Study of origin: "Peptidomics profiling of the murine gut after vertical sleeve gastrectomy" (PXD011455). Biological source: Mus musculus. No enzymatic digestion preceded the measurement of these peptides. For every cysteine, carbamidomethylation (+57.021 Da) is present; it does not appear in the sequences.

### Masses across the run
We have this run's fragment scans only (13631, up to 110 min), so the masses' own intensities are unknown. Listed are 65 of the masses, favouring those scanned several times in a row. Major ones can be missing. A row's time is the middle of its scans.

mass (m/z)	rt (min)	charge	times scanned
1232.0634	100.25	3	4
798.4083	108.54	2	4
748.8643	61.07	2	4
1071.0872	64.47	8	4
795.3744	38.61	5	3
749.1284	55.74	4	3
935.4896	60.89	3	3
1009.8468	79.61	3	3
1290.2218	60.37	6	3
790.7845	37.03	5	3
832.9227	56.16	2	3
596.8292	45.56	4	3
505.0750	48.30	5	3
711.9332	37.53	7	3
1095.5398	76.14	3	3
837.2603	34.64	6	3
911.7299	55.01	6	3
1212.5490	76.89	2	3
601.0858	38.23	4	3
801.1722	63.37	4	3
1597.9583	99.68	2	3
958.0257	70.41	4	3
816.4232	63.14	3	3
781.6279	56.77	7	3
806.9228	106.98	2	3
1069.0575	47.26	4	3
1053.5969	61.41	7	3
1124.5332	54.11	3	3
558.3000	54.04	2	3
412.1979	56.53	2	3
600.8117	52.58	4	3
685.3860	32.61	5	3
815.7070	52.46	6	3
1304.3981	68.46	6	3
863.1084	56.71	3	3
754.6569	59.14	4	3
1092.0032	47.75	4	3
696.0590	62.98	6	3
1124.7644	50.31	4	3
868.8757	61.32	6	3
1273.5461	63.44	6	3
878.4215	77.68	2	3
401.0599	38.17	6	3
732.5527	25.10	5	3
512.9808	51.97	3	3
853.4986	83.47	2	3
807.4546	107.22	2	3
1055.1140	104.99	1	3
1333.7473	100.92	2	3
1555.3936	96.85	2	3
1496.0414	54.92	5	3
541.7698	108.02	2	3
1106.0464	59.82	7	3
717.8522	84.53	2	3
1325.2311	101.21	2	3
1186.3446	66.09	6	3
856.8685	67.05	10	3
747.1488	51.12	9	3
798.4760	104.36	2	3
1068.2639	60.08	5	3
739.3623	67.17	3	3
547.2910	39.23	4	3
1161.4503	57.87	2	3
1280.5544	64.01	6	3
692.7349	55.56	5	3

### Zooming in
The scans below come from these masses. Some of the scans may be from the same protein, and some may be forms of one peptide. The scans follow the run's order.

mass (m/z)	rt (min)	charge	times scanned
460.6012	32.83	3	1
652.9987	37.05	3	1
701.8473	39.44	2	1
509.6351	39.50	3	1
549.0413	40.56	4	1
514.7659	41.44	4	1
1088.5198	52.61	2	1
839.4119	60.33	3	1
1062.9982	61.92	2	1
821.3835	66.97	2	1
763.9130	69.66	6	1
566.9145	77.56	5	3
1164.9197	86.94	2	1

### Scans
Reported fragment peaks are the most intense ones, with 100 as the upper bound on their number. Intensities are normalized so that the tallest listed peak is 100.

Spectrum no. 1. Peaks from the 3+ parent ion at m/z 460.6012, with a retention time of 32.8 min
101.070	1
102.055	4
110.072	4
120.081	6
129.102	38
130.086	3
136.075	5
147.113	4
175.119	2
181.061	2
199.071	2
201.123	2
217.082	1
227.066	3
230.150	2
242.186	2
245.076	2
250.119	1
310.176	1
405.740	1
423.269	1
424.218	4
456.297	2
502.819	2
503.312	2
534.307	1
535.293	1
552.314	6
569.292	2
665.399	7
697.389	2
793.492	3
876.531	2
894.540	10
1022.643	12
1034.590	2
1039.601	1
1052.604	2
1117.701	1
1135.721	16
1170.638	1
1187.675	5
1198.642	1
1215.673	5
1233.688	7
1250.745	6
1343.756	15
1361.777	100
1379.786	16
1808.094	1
Fragment assignments: 147.113: y1 +K, 310.176: y2 +Y, 424.218: y3 +N, 552.314: y4 +K, 665.399: y5 +I, 793.492: y6 +K, 894.540: y7 +T, 1022.643: y8 +K, 1135.721: y9 +I, 1250.745: y10 +D, 245.076: b2 +ED, 1233.688: b10, 129.102: y1-18, 130.086: y1-17, 534.307: y4-18, 535.293: y4-17, 876.531: y7-18, 502.819: y8-18^2, 503.312: y8-17^2, 1117.701: y9-18, 227.066: b2-18, 569.292: b5-18, 697.389: b6-18, 405.740: b7-18^2, 1052.604: b9-18, 1215.673: b10-18, 102.055: a1, 217.082: a2, 1379.786: precursor, 136.075: Imm-Y
Possible peptides:
#1 EDIKTKIKNYK	firm, 99%
Source protein: Cytochrome c oxidase subunit 6B1 (Cox6b1, P56391)

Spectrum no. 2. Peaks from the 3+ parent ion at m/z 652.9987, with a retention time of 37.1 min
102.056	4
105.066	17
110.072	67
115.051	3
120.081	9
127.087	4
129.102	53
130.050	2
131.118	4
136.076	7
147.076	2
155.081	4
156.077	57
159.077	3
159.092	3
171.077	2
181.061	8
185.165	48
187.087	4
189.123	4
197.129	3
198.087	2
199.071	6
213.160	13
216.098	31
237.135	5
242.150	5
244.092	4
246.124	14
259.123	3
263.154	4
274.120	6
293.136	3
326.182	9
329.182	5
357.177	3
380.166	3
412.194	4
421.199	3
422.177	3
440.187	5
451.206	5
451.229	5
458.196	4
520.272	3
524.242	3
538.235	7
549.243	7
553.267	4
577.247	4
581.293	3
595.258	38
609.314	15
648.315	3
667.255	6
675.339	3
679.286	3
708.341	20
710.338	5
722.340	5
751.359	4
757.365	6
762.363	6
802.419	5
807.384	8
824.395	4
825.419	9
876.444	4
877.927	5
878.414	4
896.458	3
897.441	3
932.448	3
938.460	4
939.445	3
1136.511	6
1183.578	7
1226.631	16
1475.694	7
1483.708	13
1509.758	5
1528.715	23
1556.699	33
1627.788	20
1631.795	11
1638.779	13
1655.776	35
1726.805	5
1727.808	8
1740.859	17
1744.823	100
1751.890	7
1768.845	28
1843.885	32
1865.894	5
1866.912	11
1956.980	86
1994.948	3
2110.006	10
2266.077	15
Fragment assignments: 189.123: y2 +VA, 326.182: y3 +H, 609.314: y5 +PW, 824.395: y7 +SQ, 1483.708: y12, 1744.823: y15 +GGF, 1843.885: y16 +V, 213.160: b2 +IV, 1631.795: b14, 1768.845: b15 +H, 807.384: y7-17, 1726.805: y15-18, 1727.808: y15-17, 185.165: a2, 1740.859: a15, 1956.980: precursor, 412.194: int(QPW), 421.199: int(PWH), 102.056: Imm-E, 110.072: Imm-H, 120.081: Imm-F, 159.092: Imm-W
Possible peptides:
#1 IVGGFKCEKNSQPWHVA	firm, 98%
Source protein: Kallikrein 1-related peptidase b9 (Klk1b9, P15949) (or a close relative)

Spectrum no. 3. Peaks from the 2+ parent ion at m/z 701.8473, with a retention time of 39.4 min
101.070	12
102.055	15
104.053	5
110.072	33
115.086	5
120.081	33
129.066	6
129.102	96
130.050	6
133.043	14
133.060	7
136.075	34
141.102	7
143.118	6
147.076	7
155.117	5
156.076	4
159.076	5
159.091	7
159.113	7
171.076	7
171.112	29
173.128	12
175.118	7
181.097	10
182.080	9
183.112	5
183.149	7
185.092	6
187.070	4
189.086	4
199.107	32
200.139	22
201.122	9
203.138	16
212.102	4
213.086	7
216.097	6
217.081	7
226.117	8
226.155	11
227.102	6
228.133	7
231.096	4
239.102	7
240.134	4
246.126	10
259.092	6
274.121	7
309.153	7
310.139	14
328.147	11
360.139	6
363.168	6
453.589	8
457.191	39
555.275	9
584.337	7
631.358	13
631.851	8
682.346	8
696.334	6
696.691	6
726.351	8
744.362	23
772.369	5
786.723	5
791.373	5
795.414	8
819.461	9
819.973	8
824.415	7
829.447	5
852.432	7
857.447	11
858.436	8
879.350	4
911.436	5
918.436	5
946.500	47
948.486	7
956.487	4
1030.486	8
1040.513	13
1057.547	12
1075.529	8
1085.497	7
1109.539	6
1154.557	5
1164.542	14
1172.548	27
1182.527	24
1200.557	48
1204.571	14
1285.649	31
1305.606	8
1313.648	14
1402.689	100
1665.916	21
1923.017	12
Fragment assignments: 203.138: y2 +LA, 363.168: y3 +C, 946.500: y9, 1075.529: y10 +E, 1204.571: y11 +E, 199.107: b2 +PT, 328.147: b3 +E, 457.191: b4 +E, 682.346: b6 +PK, 795.414: b7 +L, 852.432: b8 +G, 1040.513: b10 +ST, 1200.557: b11 +C, 1313.648: b12 +L, 1057.547: y10-18, 181.097: b2-18, 310.139: b3-18, 1182.527: b11-18, 171.112: a2, 1285.649: a12, 1402.689: precursor, 360.139: int(TEE), 584.337: int(PKLGST), 102.055: Imm-E, 133.043: Imm-C(cam)
Possible peptides:
#1 PTEEPKLGSTCLA	firm, 99%
Source protein: Kallikrein 1-related peptidase b9 (Klk1b9, P15949) (or a close relative)

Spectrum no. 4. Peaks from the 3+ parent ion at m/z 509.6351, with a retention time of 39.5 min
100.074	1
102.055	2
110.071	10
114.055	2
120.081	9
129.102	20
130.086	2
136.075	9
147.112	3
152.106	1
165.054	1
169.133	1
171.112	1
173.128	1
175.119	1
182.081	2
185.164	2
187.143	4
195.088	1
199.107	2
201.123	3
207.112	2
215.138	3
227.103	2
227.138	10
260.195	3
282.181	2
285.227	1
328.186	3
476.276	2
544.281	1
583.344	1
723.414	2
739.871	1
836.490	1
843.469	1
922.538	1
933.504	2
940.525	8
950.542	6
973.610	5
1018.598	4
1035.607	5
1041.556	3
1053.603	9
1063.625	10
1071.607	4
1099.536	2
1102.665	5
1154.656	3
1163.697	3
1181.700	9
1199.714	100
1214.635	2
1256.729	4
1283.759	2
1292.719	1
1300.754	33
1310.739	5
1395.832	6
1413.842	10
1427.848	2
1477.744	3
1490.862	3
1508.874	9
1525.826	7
Fragment assignments: 147.112: y1 +K, 260.195: y2 +L, 973.610: y8, 1102.665: y9 +E, 1199.714: y10 +P, 1300.754: y11 +T, 1413.842: y12 +L, 114.055: b1 +[Acetyl]-A, 227.138: b2 +L, 328.186: b3 +T, 129.102: y1-18, 130.086: y1-17, 1181.700: y10-18, 1395.832: y12-18, 171.112: int(TP-28), 173.128: int(LS-28), 187.143: int(LT-28), 199.107: int(TP), 201.123: int(LS), 215.138: int(LT), 227.103: int(PE), 102.055: Imm-E
Possible peptides:
#1 [Acetyl]-ALTPELSRQTKLK	firm, 99%
Source protein: Sulfotransferase 1C2 (Sult1c2, Q9D939)

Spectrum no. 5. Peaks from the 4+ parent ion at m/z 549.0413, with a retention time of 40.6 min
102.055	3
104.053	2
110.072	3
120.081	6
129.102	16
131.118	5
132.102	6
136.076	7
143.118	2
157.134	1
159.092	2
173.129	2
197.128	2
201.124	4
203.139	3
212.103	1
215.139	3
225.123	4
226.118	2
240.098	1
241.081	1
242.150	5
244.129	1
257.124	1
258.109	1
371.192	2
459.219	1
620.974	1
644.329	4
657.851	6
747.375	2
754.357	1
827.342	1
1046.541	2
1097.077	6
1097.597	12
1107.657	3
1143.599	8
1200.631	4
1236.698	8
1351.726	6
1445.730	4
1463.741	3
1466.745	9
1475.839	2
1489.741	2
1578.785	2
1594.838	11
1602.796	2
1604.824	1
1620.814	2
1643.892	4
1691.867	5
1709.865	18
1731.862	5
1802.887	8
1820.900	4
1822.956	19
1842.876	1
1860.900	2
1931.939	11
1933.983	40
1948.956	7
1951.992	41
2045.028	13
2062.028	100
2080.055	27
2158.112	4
Fragment assignments: 132.102: y1 +L, 203.139: y2 +A, 1107.657: y9, 1236.698: y10 +E, 1351.726: y11 +D, 1466.745: y12 +D, 1594.838: y13 +K, 1709.865: y14 +D, 1822.956: y15 +L, 1951.992: y16 +E, 2080.055: y17 +Q, 242.150: b2 +IQ, 371.192: b3 +E, 2062.028: b17, 1691.867: y14-18, 1933.983: y16-18, 225.123: b2-17, 2045.028: b17-17, 1097.077: precursor^2, 173.129: int(SL-28), 201.124: int(SL), 240.098: int(QE-18), 244.129: int(DK), 258.109: int(QE), 102.055: Imm-E, 136.076: Imm-Y
Possible peptides:
#1 IQELDKDDESLRKYKEAL	firm, 99%
Source protein: Rho GDP-dissociation inhibitor 1 (Arhgdia, Q99PT1)

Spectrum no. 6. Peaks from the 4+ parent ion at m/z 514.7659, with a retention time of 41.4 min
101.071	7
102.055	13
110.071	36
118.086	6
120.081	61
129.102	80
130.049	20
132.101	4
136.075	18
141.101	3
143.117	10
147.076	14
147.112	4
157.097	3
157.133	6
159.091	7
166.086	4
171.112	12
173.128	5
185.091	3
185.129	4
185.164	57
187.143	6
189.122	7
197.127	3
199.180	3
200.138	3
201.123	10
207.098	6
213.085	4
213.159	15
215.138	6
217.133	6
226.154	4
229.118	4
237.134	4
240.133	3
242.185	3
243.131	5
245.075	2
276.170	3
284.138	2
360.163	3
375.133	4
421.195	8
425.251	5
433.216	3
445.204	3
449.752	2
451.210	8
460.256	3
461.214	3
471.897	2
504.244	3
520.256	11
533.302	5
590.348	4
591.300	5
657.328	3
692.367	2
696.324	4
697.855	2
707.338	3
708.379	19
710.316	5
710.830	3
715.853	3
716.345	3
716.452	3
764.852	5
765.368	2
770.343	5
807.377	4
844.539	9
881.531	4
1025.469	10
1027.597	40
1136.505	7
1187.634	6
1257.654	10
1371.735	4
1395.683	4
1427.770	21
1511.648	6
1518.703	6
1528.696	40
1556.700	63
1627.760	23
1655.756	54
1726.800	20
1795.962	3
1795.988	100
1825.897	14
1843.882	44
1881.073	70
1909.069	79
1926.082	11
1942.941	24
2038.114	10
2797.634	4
Relative to scan 2, the neutral mass is about 99.06 Da heavier. The peaks in common include scan 2's b2. Moved by the same mass: that scan's y3 to 425.251 (y4 here), y5 to 708.379 (y6 here), y15 to 1843.882 (y16 here), y16 to 1942.941 (y17 here).
Fragment assignments: 118.086: y1 +V, 189.122: y2 +A, 425.251: y4 +HV, 708.379: y6 +PW, 1843.882: y16, 1942.941: y17 +V, 213.159: b2 +IV, 171.112: y2-18, 185.164: a2, 242.185: a3, 421.195: int(PWH), 591.300: int(PWHVA), 101.071: Imm-Q, 102.055: Imm-E, 110.071: Imm-H, 120.081: Imm-F, 159.091: Imm-W
Possible peptides:
#1 IVGGFKCEKNSQPWHVAV	good, 90%
Source protein: Kallikrein 1-related peptidase b9 (Klk1b9, P15949) (or a close relative)

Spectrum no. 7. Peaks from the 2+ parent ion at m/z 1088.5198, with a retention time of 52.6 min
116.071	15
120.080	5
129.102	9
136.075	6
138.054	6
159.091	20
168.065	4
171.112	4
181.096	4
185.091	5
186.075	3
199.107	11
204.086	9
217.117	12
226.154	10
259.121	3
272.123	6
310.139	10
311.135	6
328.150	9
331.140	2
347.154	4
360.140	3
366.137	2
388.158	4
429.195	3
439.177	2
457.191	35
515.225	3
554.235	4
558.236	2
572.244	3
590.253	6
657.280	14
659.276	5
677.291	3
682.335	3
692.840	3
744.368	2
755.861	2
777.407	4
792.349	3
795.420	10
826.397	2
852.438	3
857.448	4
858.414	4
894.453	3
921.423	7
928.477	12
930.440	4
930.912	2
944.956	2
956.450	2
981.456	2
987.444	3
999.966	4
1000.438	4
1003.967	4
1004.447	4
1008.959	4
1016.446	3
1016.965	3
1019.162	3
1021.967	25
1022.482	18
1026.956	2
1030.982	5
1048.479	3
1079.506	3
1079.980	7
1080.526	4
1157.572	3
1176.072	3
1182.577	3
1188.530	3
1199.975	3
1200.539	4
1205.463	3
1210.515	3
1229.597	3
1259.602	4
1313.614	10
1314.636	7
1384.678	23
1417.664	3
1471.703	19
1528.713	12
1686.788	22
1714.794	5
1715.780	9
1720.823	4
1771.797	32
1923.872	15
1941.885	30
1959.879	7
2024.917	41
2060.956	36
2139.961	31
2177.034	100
Compared with scan 3, this peptide measures about 773.34 Da heavier. The peaks in common include that scan's b2, b3, b4, b6, b7, b8 and b11.
Fragment assignments: 116.071: y1 +P, 217.117: y2 +T, 792.349: y8, 199.107: b2 +PT, 328.150: b3 +E, 457.191: b4 +E, 554.235: b5 +P, 682.335: b6 +K, 795.420: b7 +L, 852.438: b8 +G, 1200.539: b11 +STC, 1313.614: b12 +L, 1384.678: b13 +A, 692.840: b13^2, 1471.703: b14 +S, 1528.713: b15 +G, 1714.794: b16 +W, 1771.797: b17 +G, 1959.879: b19 +ST, 2060.956: b20 +T, 1030.982: b20^2, 181.096: b2-18, 310.139: b3-18, 439.177: b4-18, 777.407: b7-18, 755.861: b15-18^2, 921.423: b18-17^2, 1941.885: b19-18, 1021.967: b20-18^2, 1022.482: b20-17^2, 171.112: a2, 429.195: a4, 1079.506: precursor-18^2, 1079.980: precursor-17^2, 226.154: int(PK), 331.140: int(SGW), 347.154: int(GSTT), 360.140: int(TEE), 388.158: int(SGWG), 159.091: Imm-W
Possible peptides:
#1 PTEEPKLGSTCLASGWGSTTP	firm, 99%
Source protein: Kallikrein 1-related peptidase b9 (Klk1b9, P15949) (or a close relative)

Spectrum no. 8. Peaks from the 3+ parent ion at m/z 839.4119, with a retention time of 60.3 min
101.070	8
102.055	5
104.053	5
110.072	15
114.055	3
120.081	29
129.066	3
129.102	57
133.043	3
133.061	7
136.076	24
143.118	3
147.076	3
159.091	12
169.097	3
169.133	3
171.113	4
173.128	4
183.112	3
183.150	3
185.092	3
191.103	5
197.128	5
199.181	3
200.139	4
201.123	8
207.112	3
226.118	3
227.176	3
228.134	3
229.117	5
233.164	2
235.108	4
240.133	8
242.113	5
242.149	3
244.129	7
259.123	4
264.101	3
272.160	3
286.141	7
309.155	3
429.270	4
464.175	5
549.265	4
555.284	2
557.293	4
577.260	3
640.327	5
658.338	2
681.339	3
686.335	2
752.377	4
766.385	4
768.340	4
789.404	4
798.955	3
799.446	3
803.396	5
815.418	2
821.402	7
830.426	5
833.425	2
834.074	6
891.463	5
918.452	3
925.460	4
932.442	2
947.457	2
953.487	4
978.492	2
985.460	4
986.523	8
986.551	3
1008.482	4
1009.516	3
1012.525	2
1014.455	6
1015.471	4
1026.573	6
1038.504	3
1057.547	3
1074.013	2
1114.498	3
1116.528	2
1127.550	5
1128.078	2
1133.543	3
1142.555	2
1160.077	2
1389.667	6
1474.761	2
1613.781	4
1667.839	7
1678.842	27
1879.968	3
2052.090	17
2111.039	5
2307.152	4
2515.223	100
Fragment assignments: 133.061: y1 +N, 264.101: y2 +M, 768.340: y6, 1014.455: y8 +FV, 1127.550: y9 +L, 766.385: y12^2 +EKF, 1074.013: y18^2, 114.055: b1 +[Acetyl]-A, 242.113: b2 +Q, 555.284: b5 +KGQ, 985.460: b9, 1114.498: b10 +E, 1389.667: b12 +KF, 686.335: b12-18^2, 101.070: Imm-Q, 102.055: Imm-E, 104.053: Imm-M, 120.081: Imm-F
Possible peptides:
#1 [Acetyl]-AQKGQLSDDEKFLFVDKNFMN	good, 90%
Source protein: Myosin-11 (Myh11, O08638)

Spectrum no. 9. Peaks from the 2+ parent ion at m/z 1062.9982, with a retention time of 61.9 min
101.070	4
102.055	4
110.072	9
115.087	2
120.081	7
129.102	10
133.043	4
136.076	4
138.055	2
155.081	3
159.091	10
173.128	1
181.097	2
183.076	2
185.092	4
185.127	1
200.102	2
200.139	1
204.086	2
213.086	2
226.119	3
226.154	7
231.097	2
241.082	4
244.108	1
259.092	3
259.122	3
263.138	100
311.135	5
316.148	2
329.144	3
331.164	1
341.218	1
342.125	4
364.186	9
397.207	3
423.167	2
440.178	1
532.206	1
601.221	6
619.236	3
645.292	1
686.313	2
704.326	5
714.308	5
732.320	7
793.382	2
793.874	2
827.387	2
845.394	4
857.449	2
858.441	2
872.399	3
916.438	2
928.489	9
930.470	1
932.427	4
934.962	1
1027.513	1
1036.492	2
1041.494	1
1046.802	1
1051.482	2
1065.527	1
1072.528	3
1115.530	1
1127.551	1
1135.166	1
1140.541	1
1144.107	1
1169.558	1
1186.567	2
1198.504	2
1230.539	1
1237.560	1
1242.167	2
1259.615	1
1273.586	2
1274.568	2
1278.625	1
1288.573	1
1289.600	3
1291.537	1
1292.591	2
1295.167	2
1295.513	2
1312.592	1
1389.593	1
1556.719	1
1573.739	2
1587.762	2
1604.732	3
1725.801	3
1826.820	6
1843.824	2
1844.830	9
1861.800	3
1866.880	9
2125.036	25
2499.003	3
Fragment assignments: 263.138: y2 +PF, 364.186: y3 +T, 1866.880: y18, 259.092: b2 +EE, 1115.530: b10, 1186.567: b11 +A, 1273.586: b12 +S, 1573.739: b15 +GWG, 241.082: b2-18, 1169.558: b11-17, 1312.592: b13-18, 1556.719: b15-17, 872.399: b17-18^2, 1844.830: b18-18, 102.055: a1, 231.097: a2, 185.127: int(LA), 226.154: int(PK), 244.108: int(GW), 120.081: Imm-F, 133.043: Imm-C(cam), 159.091: Imm-W
Possible peptides:
#1 EEPKLGSTCLASGWGSTTPF	good, 90%
Source protein: Kallikrein 1-related peptidase b9 (Klk1b9, P15949)

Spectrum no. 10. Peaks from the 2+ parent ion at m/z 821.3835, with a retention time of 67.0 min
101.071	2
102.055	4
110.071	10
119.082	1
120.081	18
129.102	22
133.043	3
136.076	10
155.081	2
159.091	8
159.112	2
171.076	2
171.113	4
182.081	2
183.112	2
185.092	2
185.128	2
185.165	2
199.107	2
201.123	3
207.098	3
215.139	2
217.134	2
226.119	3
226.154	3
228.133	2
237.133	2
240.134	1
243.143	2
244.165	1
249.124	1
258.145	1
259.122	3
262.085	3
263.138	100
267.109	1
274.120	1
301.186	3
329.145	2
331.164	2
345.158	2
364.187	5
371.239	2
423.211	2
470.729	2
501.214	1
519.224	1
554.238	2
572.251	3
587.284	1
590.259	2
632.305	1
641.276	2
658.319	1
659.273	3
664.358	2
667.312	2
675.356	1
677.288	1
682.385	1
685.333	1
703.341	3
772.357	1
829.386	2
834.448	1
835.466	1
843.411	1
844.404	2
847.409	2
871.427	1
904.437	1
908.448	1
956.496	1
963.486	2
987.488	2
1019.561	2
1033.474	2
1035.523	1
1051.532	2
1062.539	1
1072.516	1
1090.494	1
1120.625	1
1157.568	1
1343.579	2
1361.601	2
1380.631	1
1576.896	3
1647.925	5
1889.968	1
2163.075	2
Compared with scan 9, the neutral mass is about 483.23 Da lighter. Shared peaks include that scan's y2 and y3. Shifted by that mass: scan 9's b10 to 632.305 (b6 here), b11 to 703.341 (b7 here), b15 to 1090.494 (b11 here).
Fragment assignments: 263.138: y2 +PF, 364.187: y3 +T, 171.113: b2 +LG, 258.145: b3 +S, 519.224: b5 +TC, 632.305: b6 +L, 703.341: b7 +A, 1033.474: b10 +SGW, 1090.494: b11 +G, 240.134: b3-18, 501.214: b5-18, 685.333: b7-18, 772.357: b8-18, 829.386: b9-18, 1361.601: b14-18, 185.128: int(LA), 199.107: int(TP), 262.085: int(TC), 274.120: int(CL), 345.158: int(CLA), 120.081: Imm-F, 133.043: Imm-C(cam), 159.091: Imm-W
Possible peptides:
#1 LGSTCLASGWGSTTPF	firm, 99%
Source protein: Kallikrein 1-related peptidase b9 (Klk1b9, P15949)

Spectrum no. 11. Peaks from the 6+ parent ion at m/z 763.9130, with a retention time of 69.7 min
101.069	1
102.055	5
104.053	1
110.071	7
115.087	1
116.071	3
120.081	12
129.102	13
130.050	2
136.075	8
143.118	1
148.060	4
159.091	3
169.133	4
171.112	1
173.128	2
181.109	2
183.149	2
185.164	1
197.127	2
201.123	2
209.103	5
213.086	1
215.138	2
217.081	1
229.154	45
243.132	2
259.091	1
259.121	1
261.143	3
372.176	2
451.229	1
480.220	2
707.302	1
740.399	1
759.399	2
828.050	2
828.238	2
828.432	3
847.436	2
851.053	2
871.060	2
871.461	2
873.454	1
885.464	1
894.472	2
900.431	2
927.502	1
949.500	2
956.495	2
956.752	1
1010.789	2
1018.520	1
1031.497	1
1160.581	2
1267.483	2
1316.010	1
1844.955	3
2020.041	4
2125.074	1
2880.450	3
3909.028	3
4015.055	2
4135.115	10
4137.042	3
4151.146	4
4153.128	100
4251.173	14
Fragment assignments: none
Possible peptides: unidentified

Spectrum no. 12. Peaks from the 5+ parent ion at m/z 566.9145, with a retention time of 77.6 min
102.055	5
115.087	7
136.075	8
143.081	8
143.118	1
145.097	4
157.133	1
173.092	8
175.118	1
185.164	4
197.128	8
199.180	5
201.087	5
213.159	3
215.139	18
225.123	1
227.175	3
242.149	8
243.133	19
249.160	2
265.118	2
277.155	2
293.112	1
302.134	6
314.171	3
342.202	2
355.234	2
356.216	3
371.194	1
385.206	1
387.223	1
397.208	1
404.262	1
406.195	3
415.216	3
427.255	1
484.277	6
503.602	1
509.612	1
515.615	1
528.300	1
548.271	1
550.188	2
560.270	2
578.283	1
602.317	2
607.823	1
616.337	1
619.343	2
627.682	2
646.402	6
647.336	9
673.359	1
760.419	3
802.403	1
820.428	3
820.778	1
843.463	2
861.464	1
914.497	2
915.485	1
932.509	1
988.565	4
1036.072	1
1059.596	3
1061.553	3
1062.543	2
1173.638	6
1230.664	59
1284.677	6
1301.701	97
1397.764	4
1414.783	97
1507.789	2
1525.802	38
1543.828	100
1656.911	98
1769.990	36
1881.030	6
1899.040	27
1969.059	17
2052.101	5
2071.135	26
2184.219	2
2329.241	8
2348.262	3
Fragment assignments: 760.419: y6, 861.464: y7 +T, 932.509: y8 +A, 1061.553: y9 +E, 1230.664: y20^2, 820.778: y20^3, 1656.911: b14, 1769.990: b15 +L, 1899.040: b16 +E, 2071.135: b18 +AT, 1036.072: b18^2, 843.463: y7-18, 914.497: y8-18, 915.485: y8-17, 1881.030: b16-18, 302.134: int(EAT), 314.171: int(LEA), 528.300: int(RSQR), 102.055: Imm-E
Possible peptides:
#1 TGIVKKLQNFQNRELEATRSQRVD	tentative, 60%
#2 TIGVKKLQNFQNRELEATRSQRVD	speculative, 5%
Two adjacent residues could be the other way round.
Source protein: Protein sel-1 homolog 3 (Sel1l3, Q80TS8), if the peptide is right

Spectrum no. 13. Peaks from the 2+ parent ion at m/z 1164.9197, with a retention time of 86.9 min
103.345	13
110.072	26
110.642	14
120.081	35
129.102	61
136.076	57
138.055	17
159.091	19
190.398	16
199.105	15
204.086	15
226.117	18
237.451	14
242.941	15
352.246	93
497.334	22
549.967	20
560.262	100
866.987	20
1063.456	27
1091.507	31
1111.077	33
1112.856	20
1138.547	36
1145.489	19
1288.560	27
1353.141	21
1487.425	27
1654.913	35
Fragment assignments: none
Possible peptides: unidentified

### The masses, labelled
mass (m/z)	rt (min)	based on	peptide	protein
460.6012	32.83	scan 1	EDIKTKIKNYK	Cox6b1
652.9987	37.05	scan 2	IVGGFKCEKNSQPWHVA	Klk1b9 (or a close relative)
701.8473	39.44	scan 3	PTEEPKLGSTCLA	Klk1b9 (or a close relative)
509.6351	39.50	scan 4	[Acetyl]-ALTPELSRQTKLK	Sult1c2
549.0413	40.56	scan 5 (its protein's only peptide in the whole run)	IQELDKDDESLRKYKEAL	Arhgdia (rests on one peptide)
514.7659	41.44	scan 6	IVGGFKCEKNSQPWHVAV	Klk1b9 (or a close relative)
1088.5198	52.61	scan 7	PTEEPKLGSTCLASGWGSTTP	Klk1b9 (or a close relative)
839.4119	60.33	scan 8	[Acetyl]-AQKGQLSDDEKFLFVDKNFMN	Myh11
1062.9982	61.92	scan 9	EEPKLGSTCLASGWGSTTPF	Klk1b9
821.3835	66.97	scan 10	LGSTCLASGWGSTTPF	Klk1b9
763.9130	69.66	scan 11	unknown	-
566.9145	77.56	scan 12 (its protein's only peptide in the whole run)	TGIVKKLQNFQNRELEATRSQRVD (uncertain)	Sel1l3, if the peptide is right (rests on one peptide)
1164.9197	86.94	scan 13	unknown	-

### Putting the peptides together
- Scans 2, 3, 6, 7, 9 and 10: 6 peptides of Kallikrein 1-related peptidase b9 (Klk1b9, P15949). These scans cover residues 25-42 and 142-163 of its 261 residues. 4 of the peptides could also come from a close relative.